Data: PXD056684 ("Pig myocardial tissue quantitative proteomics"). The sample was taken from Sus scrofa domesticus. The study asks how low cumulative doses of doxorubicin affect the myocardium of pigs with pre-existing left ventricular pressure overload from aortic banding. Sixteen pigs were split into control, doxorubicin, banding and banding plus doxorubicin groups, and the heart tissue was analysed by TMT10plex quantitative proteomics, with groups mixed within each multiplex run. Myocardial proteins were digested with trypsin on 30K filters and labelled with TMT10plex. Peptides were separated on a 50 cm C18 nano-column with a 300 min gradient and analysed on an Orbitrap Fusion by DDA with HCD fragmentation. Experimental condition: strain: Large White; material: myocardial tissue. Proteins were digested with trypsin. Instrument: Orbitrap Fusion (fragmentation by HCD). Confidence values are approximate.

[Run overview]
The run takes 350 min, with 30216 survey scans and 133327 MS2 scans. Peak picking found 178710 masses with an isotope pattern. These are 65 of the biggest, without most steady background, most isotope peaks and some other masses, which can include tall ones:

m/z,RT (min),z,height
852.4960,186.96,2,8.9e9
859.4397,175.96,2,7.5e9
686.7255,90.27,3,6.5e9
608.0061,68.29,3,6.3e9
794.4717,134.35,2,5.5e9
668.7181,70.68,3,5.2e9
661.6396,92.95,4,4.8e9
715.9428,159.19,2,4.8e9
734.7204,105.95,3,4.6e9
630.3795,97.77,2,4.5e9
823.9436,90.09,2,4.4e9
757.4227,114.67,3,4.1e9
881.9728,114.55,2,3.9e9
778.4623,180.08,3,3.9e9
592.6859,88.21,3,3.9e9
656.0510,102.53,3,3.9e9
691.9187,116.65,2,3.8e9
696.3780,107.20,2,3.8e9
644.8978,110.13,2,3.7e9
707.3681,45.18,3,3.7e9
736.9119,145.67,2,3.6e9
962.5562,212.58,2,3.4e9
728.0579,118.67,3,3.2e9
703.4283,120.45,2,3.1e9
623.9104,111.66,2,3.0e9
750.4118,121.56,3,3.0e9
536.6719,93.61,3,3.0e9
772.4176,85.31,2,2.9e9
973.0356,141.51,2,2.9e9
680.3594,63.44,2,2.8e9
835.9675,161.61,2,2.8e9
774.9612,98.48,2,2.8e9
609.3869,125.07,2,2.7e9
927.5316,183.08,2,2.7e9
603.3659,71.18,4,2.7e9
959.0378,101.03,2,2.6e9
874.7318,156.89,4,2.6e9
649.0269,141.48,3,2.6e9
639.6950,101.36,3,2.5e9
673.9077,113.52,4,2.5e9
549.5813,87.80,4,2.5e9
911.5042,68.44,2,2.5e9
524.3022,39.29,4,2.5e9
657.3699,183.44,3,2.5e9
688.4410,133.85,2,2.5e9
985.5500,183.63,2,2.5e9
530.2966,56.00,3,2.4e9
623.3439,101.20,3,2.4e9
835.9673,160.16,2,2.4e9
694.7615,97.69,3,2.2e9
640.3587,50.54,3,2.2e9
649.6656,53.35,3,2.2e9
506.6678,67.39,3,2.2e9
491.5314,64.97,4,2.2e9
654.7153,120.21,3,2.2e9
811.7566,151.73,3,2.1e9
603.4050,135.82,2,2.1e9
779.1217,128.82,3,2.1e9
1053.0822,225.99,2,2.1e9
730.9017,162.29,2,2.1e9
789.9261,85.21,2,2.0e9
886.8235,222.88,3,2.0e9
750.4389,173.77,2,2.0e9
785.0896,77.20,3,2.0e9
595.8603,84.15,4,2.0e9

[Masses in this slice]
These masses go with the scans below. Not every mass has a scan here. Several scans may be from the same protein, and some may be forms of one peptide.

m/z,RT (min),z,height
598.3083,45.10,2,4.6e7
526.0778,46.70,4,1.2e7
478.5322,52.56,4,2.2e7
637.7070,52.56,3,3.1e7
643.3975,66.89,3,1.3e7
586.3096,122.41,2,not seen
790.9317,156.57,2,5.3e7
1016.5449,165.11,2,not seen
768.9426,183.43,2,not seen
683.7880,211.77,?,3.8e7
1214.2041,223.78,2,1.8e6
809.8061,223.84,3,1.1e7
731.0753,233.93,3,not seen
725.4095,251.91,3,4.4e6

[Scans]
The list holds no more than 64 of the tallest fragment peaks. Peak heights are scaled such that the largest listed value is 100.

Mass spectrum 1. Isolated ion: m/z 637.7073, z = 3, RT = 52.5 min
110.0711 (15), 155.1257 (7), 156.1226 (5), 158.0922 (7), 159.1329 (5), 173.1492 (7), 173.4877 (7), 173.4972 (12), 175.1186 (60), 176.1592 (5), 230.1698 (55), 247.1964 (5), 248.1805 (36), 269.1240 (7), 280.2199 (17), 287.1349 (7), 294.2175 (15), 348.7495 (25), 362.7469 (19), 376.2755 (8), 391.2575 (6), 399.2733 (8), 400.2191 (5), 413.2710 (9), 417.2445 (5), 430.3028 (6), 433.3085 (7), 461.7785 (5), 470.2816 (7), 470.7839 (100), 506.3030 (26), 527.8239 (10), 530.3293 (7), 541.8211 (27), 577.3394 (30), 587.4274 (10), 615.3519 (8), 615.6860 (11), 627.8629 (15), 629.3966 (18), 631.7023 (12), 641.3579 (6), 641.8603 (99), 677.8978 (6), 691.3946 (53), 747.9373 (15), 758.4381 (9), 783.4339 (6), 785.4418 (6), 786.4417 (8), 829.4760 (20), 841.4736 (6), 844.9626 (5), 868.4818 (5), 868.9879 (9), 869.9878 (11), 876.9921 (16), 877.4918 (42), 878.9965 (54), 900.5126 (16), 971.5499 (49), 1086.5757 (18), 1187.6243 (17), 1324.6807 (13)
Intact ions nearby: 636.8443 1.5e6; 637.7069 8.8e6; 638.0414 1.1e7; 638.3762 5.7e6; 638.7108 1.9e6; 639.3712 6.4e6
Sequence: (tmt)-K(tmt)HTDAAAEVLLER (99%)
From: 3-hydroxyisobutyryl-CoA hydrolase (HIBCH, A0A4X1TIY1)
Assignments:
110.0711	H immonium
158.0922	y1-NH3
175.1186	y1
230.1698	whole tag
287.1349	y2-NH3
294.2175	b1^2
362.7469	b2^2
400.2191	y3-NH3
413.2710	b3^2
417.2445	y3
461.7785	b4-H2O^2
470.7839	b4^2
506.3030	b5^2
530.3293	y4
541.8211	b6^2
577.3394	b7^2
587.4274	b1
629.3966	y5
631.7023	p-H2O^3
641.8603	b8^2
691.3946	b9^2
747.9373	b10^2
758.4381	y6
829.4760	y7
900.5126	y8
971.5499	y9
1086.5757	y10
1187.6243	y11
1324.6807	y12

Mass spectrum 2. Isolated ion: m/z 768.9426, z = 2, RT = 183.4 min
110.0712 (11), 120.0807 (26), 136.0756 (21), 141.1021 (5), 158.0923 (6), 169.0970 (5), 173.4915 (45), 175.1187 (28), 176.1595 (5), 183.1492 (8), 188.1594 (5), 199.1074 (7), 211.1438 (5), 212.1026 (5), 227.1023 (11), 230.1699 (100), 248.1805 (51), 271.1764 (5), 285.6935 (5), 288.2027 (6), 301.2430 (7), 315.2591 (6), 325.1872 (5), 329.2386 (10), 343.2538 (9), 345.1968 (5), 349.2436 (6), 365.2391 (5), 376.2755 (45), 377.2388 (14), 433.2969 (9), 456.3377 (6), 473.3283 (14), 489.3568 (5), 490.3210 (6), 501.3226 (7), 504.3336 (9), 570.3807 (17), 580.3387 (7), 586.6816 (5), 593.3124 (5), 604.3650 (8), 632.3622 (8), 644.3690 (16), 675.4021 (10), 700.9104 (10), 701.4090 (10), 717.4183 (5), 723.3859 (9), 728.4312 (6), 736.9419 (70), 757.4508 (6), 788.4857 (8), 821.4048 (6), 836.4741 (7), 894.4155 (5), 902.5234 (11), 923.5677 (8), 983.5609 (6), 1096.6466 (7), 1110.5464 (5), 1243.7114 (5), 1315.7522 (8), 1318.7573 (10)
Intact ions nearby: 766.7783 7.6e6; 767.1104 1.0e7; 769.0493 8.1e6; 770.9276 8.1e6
Sequence: (tmt)-FLNALNLSM(ox)IR (99%)
From: 3-hydroxyisobutyryl-CoA hydrolase (HIBCH, A0A4X1TIY1)
Assignments:
120.0807	F immonium
158.0923	y1-NH3
175.1187	y1
230.1699	whole tag
271.1764	y2-NH3
288.2027	y2
349.2436	a1
377.2388	b1
490.3210	b2
604.3650	b3
675.4021	b4
736.9419	p-CH4SO^2
788.4857	b5
902.5234	b6
983.5609	y9-CH4SO
1096.6466	y10-CH4SO

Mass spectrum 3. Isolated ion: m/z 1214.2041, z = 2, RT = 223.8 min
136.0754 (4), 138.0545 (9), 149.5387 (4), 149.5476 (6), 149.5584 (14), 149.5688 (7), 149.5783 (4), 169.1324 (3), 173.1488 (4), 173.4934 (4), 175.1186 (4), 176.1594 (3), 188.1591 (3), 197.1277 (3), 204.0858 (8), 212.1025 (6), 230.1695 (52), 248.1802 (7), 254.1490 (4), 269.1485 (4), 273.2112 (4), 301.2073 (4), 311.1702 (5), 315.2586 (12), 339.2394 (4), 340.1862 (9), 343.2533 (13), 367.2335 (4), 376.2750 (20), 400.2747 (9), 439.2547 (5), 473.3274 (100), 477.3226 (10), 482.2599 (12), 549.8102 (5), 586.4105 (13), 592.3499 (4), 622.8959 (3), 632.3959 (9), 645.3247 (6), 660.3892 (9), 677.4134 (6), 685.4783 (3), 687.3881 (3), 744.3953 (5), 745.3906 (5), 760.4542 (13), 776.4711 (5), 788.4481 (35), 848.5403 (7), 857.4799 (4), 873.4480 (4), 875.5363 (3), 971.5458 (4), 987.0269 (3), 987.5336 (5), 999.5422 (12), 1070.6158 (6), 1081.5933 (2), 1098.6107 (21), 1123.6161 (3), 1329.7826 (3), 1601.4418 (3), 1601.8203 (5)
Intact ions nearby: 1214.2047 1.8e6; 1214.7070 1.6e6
Sequence: (tmt)-IGPYQPNVPVGIDYVIPK(tmt) (99%)
From: Matrin-3 (MATR3, A0A0B8RVQ4)
Assignments:
136.0754	Y immonium
169.1324	int VP-CO
197.1277	int VP
212.1025	int PN
230.1695	whole tag
254.1490	int PVG
311.1702	int PNV
315.2586	a1
343.2533	b1
367.2335	int PVGI
376.2750	y1
400.2747	b2
473.3274	y2
482.2599	int PVGID
586.4105	y3
632.3959	a4
645.3247	int PVGIDY
660.3892	b4
685.4783	y4
760.4542	a5
788.4481	b5
848.5403	y5
971.5458	a7
999.5422	b7
1070.6158	a8
1081.5933	b8-NH3
1098.6107	b8
1329.7826	y10

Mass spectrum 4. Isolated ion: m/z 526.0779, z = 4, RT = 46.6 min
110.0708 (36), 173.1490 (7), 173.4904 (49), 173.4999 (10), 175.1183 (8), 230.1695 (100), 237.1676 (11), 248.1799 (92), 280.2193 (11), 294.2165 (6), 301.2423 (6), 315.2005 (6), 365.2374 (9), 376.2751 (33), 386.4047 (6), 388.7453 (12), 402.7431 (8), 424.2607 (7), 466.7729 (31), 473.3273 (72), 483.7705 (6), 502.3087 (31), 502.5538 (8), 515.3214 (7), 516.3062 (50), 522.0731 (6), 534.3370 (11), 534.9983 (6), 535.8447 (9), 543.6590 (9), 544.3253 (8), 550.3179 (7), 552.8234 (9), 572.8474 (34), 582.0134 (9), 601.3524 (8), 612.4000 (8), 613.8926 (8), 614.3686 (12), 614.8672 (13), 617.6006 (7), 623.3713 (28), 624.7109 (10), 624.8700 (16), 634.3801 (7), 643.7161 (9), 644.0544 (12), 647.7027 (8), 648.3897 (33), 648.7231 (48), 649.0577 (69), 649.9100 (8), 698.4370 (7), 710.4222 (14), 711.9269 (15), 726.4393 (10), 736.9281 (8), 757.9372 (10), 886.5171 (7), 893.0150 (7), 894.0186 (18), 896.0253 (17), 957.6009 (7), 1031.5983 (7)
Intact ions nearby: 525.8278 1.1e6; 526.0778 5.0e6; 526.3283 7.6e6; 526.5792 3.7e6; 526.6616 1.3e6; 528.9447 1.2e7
Sequence: (tmt)-K(tmt)GC(cam)AGVITLNRPK(tmt) (99%)
From: 3-hydroxyisobutyryl-CoA hydrolase (HIBCH, A0A4X1TIY1)
Assignments:
230.1695	whole tag
237.1676	y2^2
294.2165	b1^2
376.2751	y1
402.7431	b3^2
466.7729	b5^2
473.3273	y2
516.3062	b6^2
535.8447	y7^2
543.6590	b11^3
572.8474	b7^2
612.4000	y3-NH3
613.8926	y9^2
614.3686	b8-H2O^2
614.8672	b8-H2O^2 iso1
623.3713	b8^2
726.4393	y4-NH3
736.9281	b10^2
757.9372	y12^2
957.6009	y6
1031.5983	b6

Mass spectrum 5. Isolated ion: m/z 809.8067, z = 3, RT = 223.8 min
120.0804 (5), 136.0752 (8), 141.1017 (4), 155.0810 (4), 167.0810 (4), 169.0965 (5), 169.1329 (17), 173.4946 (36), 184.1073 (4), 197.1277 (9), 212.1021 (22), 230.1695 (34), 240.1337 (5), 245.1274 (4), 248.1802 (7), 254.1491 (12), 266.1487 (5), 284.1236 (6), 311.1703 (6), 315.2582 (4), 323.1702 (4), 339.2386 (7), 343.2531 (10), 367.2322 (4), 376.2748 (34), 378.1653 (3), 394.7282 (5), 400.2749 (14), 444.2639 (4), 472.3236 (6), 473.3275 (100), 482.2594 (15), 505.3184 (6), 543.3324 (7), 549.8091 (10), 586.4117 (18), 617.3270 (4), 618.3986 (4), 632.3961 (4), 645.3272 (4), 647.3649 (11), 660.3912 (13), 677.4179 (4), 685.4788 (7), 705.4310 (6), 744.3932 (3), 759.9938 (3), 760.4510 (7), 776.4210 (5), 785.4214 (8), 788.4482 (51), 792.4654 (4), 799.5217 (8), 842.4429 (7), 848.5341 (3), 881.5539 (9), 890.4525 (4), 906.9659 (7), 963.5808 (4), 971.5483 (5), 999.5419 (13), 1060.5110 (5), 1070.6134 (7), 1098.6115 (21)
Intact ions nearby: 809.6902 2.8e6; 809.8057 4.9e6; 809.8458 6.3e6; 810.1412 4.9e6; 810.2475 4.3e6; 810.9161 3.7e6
The same neutral mass as scan 3, in a different charge state and at about the same time. The peaks in common include that scan's b5, b7, b8, y1, y2, y3, y4 and y5.
Sequence: (tmt)-IGPYQPNVPVGIDYVIPK(tmt) (99%)
From: Matrin-3 (MATR3, A0A0B8RVQ4)
Assignments:
136.0752	Y immonium
155.0810	int GP
169.1329	int VP-CO
184.1073	int PN-CO
197.1277	int VP
212.1021	int PN
230.1695	whole tag
254.1491	int PVG
311.1703	int PNV
315.2582	a1
343.2531	b1
367.2322	int PVGI
376.2748	y1
378.1653	int DYV
400.2749	b2
473.3275	y2
482.2594	int PVGID
586.4117	y3
632.3961	a4
645.3272	int PVGIDY
660.3912	b4
685.4788	y4
760.4510	a5
788.4482	b5
848.5341	y5
971.5483	a7
999.5419	b7
1070.6134	a8
1098.6115	b8

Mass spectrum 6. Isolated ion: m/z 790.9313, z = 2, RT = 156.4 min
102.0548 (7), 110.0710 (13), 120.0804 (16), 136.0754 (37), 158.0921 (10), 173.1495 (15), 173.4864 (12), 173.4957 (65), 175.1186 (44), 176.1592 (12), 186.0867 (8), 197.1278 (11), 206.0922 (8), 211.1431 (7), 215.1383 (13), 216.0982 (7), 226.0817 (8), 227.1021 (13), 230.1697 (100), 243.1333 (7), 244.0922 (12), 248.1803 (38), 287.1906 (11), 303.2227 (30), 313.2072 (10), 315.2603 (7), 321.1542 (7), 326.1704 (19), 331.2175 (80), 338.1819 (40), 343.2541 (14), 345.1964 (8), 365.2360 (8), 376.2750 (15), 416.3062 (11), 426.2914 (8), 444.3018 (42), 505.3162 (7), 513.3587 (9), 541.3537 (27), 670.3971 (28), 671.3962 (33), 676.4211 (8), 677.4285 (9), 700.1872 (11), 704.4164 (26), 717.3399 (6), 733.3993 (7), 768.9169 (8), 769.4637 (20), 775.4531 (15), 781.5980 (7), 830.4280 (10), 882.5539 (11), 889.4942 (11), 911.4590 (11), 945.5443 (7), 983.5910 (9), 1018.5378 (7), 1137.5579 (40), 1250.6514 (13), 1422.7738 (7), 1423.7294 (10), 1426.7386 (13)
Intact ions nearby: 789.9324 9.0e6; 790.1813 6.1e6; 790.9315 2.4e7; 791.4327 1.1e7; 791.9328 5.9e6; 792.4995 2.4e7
Sequence: (tmt)-TLPEVLTMEYR (99%)
From: 3-hydroxyisobutyryl-CoA hydrolase (HIBCH, A0A4X1TIY1)
Assignments:
102.0548	E immonium
136.0754	Y immonium
158.0921	y1-NH3
175.1186	y1
197.1278	int LT-H2O
211.1431	int LP
215.1383	int LT
227.1021	int PE
230.1697	whole tag
303.2227	a1
321.1542	y2-NH3
326.1704	int PEV
331.2175	b1
338.1819	y2
416.3062	a2
426.2914	b2-H2O
444.3018	b2
513.3587	a3
541.3537	b3
670.3971	b4
769.4637	b5
882.5539	b6
911.4590	y7
983.5910	b7
1137.5579	y9
1250.6514	y10

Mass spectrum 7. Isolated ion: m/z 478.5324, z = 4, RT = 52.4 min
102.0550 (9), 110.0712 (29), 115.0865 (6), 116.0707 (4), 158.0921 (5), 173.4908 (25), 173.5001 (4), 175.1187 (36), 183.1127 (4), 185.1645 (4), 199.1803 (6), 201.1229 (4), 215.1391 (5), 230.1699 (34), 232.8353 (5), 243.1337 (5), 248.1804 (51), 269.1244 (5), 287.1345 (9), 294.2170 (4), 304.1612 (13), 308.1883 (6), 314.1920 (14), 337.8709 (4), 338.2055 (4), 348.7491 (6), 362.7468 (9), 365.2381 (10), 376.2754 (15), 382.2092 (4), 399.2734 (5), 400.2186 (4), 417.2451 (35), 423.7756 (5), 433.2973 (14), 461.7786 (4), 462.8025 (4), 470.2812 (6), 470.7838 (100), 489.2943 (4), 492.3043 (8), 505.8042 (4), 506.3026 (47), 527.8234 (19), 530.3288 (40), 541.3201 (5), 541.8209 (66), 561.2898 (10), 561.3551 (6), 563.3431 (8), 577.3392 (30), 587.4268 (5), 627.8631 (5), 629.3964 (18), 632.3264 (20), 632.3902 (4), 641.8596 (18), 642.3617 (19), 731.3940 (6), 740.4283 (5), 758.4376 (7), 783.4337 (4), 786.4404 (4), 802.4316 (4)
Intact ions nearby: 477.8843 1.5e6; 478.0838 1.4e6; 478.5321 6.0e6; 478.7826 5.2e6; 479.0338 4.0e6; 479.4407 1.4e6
The same neutral mass as scan 1, in a different charge state and at about the same time. The peaks in common include that scan's b6^2, b7^2, b8^2, y1, y3, y4, y5 and y6.
Sequence: (tmt)-K(tmt)HTDAAAEVLLER (99%)
From: 3-hydroxyisobutyryl-CoA hydrolase (HIBCH, A0A4X1TIY1)
Assignments:
102.0550	E immonium
110.0712	H immonium
158.0921	y1-NH3
175.1187	y1
215.1391	int LE-CO
230.1699	whole tag
243.1337	int LE
287.1345	y2-NH3
294.2170	b1^2
304.1612	y2
314.1920	b4^3
337.8709	b5^3
338.2055	b5^3 iso1
362.7468	b2^2
400.2186	y3-NH3
417.2451	y3
461.7786	b4-H2O^2
470.7838	b4^2
506.3026	b5^2
530.3288	y4
541.8209	b6^2
577.3392	b7^2
587.4268	b1
629.3964	y5
641.8596	b8^2
642.3617	b8^2 iso1
740.4283	y6-H2O
758.4376	y6

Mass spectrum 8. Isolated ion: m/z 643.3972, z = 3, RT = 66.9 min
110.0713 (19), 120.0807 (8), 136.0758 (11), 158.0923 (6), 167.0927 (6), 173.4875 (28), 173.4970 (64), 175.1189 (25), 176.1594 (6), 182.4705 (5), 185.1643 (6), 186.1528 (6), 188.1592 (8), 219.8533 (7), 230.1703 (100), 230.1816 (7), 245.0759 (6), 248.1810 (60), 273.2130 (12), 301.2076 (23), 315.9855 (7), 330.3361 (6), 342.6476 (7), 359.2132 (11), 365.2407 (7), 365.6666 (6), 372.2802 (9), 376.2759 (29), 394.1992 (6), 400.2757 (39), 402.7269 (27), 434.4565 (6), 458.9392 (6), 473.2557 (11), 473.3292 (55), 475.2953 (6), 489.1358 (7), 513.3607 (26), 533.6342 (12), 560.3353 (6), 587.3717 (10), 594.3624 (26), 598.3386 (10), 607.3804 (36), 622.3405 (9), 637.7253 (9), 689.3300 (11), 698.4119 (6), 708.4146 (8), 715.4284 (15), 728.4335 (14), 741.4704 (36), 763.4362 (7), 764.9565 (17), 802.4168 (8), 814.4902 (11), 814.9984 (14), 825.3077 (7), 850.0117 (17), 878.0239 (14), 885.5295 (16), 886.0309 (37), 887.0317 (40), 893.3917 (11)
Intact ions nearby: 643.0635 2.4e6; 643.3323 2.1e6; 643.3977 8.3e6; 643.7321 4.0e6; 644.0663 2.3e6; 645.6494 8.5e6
Sequence: (tmt)-AVLIDK(tmt)DQNPK(tmt) (99%)
From: 3-hydroxyisobutyryl-CoA hydrolase (HIBCH, A0A4X1TIY1)
Assignments:
230.1703	whole tag
273.2130	a1
301.2076	b1
372.2802	a2
376.2759	y1
400.2757	b2
473.3292	y2
513.3607	b3
587.3717	y3
594.3624	y6^2
607.3804	b7^2
637.7253	p-NH3^3
708.4146	y8^2
715.4284	y4
728.4335	b9^2
741.4704	b5
764.9565	y9^2
814.4902	y10^2
814.9984	y10^2 iso1

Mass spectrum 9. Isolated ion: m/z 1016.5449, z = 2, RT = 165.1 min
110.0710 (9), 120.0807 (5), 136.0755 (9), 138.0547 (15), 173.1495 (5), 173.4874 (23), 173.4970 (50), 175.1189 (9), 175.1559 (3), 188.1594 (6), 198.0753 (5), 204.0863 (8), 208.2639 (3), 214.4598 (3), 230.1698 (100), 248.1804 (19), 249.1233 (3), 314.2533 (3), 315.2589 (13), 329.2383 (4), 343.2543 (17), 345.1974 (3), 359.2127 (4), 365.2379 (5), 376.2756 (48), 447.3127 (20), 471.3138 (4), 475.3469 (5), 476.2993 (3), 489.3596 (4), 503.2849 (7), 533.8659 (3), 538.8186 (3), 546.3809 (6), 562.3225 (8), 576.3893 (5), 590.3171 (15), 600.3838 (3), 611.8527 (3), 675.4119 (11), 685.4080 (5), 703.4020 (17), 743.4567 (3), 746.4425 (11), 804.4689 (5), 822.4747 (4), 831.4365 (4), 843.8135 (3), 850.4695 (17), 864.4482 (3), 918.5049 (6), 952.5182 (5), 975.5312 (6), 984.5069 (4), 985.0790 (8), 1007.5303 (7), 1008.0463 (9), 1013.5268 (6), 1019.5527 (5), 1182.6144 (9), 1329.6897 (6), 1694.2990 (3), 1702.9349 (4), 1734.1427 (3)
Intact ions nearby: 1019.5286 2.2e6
Sequence: (tmt)-LC(cam)SLFYTNEEVAK(tmt) (99%)
From: Matrin-3 (MATR3, A0A0B8RVQ4)
Assignments:
120.0807	F immonium
136.0755	Y immonium
230.1698	whole tag
315.2589	a1
343.2543	b1
376.2756	y1
447.3127	y2
503.2849	b2
546.3809	y3
562.3225	a3
590.3171	b3
703.4020	b4
804.4689	y5
822.4747	a5
850.4695	b5
918.5049	y6
1007.5303	p-H2O^2
1013.5268	b6
1019.5527	y7
1182.6144	y8
1329.6897	y9

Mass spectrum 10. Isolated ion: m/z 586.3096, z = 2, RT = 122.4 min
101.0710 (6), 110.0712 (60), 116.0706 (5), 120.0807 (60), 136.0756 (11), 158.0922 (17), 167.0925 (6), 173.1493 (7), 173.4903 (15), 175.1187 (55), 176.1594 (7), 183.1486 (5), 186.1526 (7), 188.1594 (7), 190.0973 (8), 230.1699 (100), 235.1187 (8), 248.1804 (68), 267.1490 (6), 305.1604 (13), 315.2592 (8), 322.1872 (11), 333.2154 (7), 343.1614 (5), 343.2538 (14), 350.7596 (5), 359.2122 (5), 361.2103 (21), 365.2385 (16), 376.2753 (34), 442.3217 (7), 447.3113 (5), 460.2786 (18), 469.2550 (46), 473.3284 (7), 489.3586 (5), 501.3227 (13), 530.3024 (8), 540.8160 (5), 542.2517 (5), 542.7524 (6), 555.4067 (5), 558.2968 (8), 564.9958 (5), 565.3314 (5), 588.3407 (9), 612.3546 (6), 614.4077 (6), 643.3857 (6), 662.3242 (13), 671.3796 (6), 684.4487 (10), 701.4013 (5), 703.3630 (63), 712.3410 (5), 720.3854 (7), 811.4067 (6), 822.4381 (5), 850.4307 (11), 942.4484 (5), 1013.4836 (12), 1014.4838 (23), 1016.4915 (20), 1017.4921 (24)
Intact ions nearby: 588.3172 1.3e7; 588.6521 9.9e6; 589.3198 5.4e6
Sequence: (tmt)-MVQDFFR (99%)
From: 3-hydroxyisobutyryl-CoA hydrolase (HIBCH, A0A4X1TIY1)
Assignments:
101.0710	Q immonium
120.0807	F immonium
158.0922	y1-NH3
175.1187	y1
230.1699	whole tag
305.1604	y2-NH3
322.1872	y2
333.2154	a1
343.1614	int VQD
361.2103	b1
460.2786	b2
469.2550	y3
588.3407	b3
703.3630	b4
712.3410	y5
811.4067	y6
822.4381	a5
850.4307	b5

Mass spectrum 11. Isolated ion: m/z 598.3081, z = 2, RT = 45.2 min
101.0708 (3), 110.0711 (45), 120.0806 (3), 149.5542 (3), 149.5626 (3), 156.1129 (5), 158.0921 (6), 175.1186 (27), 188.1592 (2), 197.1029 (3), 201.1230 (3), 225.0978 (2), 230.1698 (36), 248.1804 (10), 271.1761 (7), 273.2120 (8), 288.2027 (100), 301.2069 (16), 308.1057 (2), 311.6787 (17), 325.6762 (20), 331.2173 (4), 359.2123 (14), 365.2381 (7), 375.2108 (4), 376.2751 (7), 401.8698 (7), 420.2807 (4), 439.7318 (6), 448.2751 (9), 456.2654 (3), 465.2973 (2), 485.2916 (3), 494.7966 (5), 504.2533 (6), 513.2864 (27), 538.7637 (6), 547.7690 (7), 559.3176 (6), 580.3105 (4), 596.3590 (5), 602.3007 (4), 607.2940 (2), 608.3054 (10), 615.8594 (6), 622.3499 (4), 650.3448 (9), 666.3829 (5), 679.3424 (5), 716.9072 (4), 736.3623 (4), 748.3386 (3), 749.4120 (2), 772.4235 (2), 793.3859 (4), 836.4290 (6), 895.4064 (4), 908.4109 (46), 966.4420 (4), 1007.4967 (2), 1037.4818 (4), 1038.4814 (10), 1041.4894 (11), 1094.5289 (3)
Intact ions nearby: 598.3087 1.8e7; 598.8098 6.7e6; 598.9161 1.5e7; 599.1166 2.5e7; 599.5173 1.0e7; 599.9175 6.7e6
Sequence: (tmt)-AFC(cam)AGGDIR (99%)
From: 3-hydroxyisobutyryl-CoA hydrolase (HIBCH, A0A4X1TIY1)
Assignments:
120.0806	F immonium
158.0921	y1-NH3
175.1186	y1
230.1698	whole tag
271.1761	y2-NH3
273.2120	a1
288.2027	y2
301.2069	b1
308.1057	int FC(cam)
420.2807	a2
448.2751	b2
580.3105	a3
608.3054	b3
679.3424	b4
736.3623	b5
748.3386	y7
793.3859	b6
895.4064	y8
908.4109	b7

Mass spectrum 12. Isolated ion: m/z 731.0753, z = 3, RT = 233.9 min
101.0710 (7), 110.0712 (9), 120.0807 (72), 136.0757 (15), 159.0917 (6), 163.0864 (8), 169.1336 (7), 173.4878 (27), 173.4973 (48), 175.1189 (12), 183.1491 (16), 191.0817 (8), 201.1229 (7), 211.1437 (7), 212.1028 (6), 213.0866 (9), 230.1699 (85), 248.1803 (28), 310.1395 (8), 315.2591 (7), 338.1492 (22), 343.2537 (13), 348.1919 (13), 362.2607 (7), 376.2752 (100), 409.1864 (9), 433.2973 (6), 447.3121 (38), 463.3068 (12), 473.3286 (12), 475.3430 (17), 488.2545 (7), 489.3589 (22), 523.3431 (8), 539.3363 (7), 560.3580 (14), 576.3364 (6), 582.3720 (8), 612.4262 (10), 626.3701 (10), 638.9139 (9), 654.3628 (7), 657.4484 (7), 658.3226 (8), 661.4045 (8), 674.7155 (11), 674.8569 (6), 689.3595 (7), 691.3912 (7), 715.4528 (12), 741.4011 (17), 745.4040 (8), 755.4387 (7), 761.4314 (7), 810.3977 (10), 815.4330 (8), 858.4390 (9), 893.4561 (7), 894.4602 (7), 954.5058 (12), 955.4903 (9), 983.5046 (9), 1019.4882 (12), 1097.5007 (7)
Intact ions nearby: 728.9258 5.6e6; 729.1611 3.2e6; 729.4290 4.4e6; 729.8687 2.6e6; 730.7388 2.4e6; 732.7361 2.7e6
Sequence: (tmt)-LGM(ox)LEDDLLALNSPSK(tmt) isolated at M+1 (65%)
From: 3-hydroxyisobutyryl-CoA hydrolase (HIBCH, A0A4X1TIY1), if the peptide is right
Assignments:
230.1699	whole tag
315.2591	a1
343.2537	b1
376.2752	y1
463.3068	y2
560.3580	y3
761.4314	y5
955.4903	b7-CH4SO
1019.4882	b7

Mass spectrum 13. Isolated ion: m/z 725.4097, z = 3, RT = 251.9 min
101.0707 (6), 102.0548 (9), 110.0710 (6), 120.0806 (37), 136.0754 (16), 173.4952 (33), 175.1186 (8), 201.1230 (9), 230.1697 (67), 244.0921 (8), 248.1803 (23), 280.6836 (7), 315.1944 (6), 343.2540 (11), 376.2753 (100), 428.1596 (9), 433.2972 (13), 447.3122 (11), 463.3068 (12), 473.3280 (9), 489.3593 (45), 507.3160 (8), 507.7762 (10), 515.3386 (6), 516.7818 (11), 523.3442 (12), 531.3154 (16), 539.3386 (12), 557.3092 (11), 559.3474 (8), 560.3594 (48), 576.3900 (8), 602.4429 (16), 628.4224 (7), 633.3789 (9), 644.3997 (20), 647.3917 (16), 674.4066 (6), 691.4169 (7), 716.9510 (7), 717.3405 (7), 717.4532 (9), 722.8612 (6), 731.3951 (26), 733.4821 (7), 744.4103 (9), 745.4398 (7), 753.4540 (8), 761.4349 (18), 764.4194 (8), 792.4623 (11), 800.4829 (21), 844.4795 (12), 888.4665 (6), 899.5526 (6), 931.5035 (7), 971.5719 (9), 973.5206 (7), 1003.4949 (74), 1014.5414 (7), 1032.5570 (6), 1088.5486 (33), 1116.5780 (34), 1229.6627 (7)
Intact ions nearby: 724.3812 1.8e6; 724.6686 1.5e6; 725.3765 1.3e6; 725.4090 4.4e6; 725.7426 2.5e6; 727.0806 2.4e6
Sequence: (tmt)-LGMLEDDLLALNSPSK(tmt) (99%)
From: 3-hydroxyisobutyryl-CoA hydrolase (HIBCH, A0A4X1TIY1)
Assignments:
102.0548	E immonium
230.1697	whole tag
280.6836	y3^2
315.1944	y4-H2O^2
343.2540	b1
376.2753	y1
463.3068	y2
531.3154	b3
560.3594	y3
644.3997	b4
647.3917	y4
744.4103	y5-NH3
761.4349	y5
888.4665	b6
1003.4949	b7
1116.5780	b8
1229.6627	b9

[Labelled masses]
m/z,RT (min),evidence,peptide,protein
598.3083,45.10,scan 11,(tmt)-AFC(cam)AGGDIR,HIBCH
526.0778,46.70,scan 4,(tmt)-K(tmt)GC(cam)AGVITLNRPK(tmt),HIBCH
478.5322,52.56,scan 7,(tmt)-K(tmt)HTDAAAEVLLER,HIBCH
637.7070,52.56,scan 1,(tmt)-K(tmt)HTDAAAEVLLER,HIBCH
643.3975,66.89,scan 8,(tmt)-AVLIDK(tmt)DQNPK(tmt),HIBCH
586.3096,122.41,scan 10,(tmt)-MVQDFFR,HIBCH
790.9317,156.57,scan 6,(tmt)-TLPEVLTMEYR,HIBCH
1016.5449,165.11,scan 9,(tmt)-LC(cam)SLFYTNEEVAK(tmt),MATR3
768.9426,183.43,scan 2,(tmt)-FLNALNLSM(ox)IR,HIBCH
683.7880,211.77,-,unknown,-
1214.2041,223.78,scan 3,(tmt)-IGPYQPNVPVGIDYVIPK(tmt),MATR3
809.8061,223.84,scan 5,(tmt)-IGPYQPNVPVGIDYVIPK(tmt),MATR3
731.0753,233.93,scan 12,(tmt)-LGM(ox)LEDDLLALNSPSK(tmt) isolated at M+1 (uncertain),"HIBCH, if the peptide is right"
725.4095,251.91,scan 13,(tmt)-LGMLEDDLLALNSPSK(tmt),HIBCH

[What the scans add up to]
- Scans 1, 2, 4, 6, 7, 8, 10, 11 and 13: 8 peptides of 3-hydroxyisobutyryl-CoA hydrolase (HIBCH, A0A4X1TIY1). These scans cover residues 30-66, 93-101, 113-119, 222-237, 321-331 and 348-358 of its 386 residues. Scan 12 may belong here too.
- Scans 3, 5 and 9: 2 peptides of Matrin-3 (MATR3, A0A0B8RVQ4). These scans cover residues 783-800 and 807-819 of its 849 residues.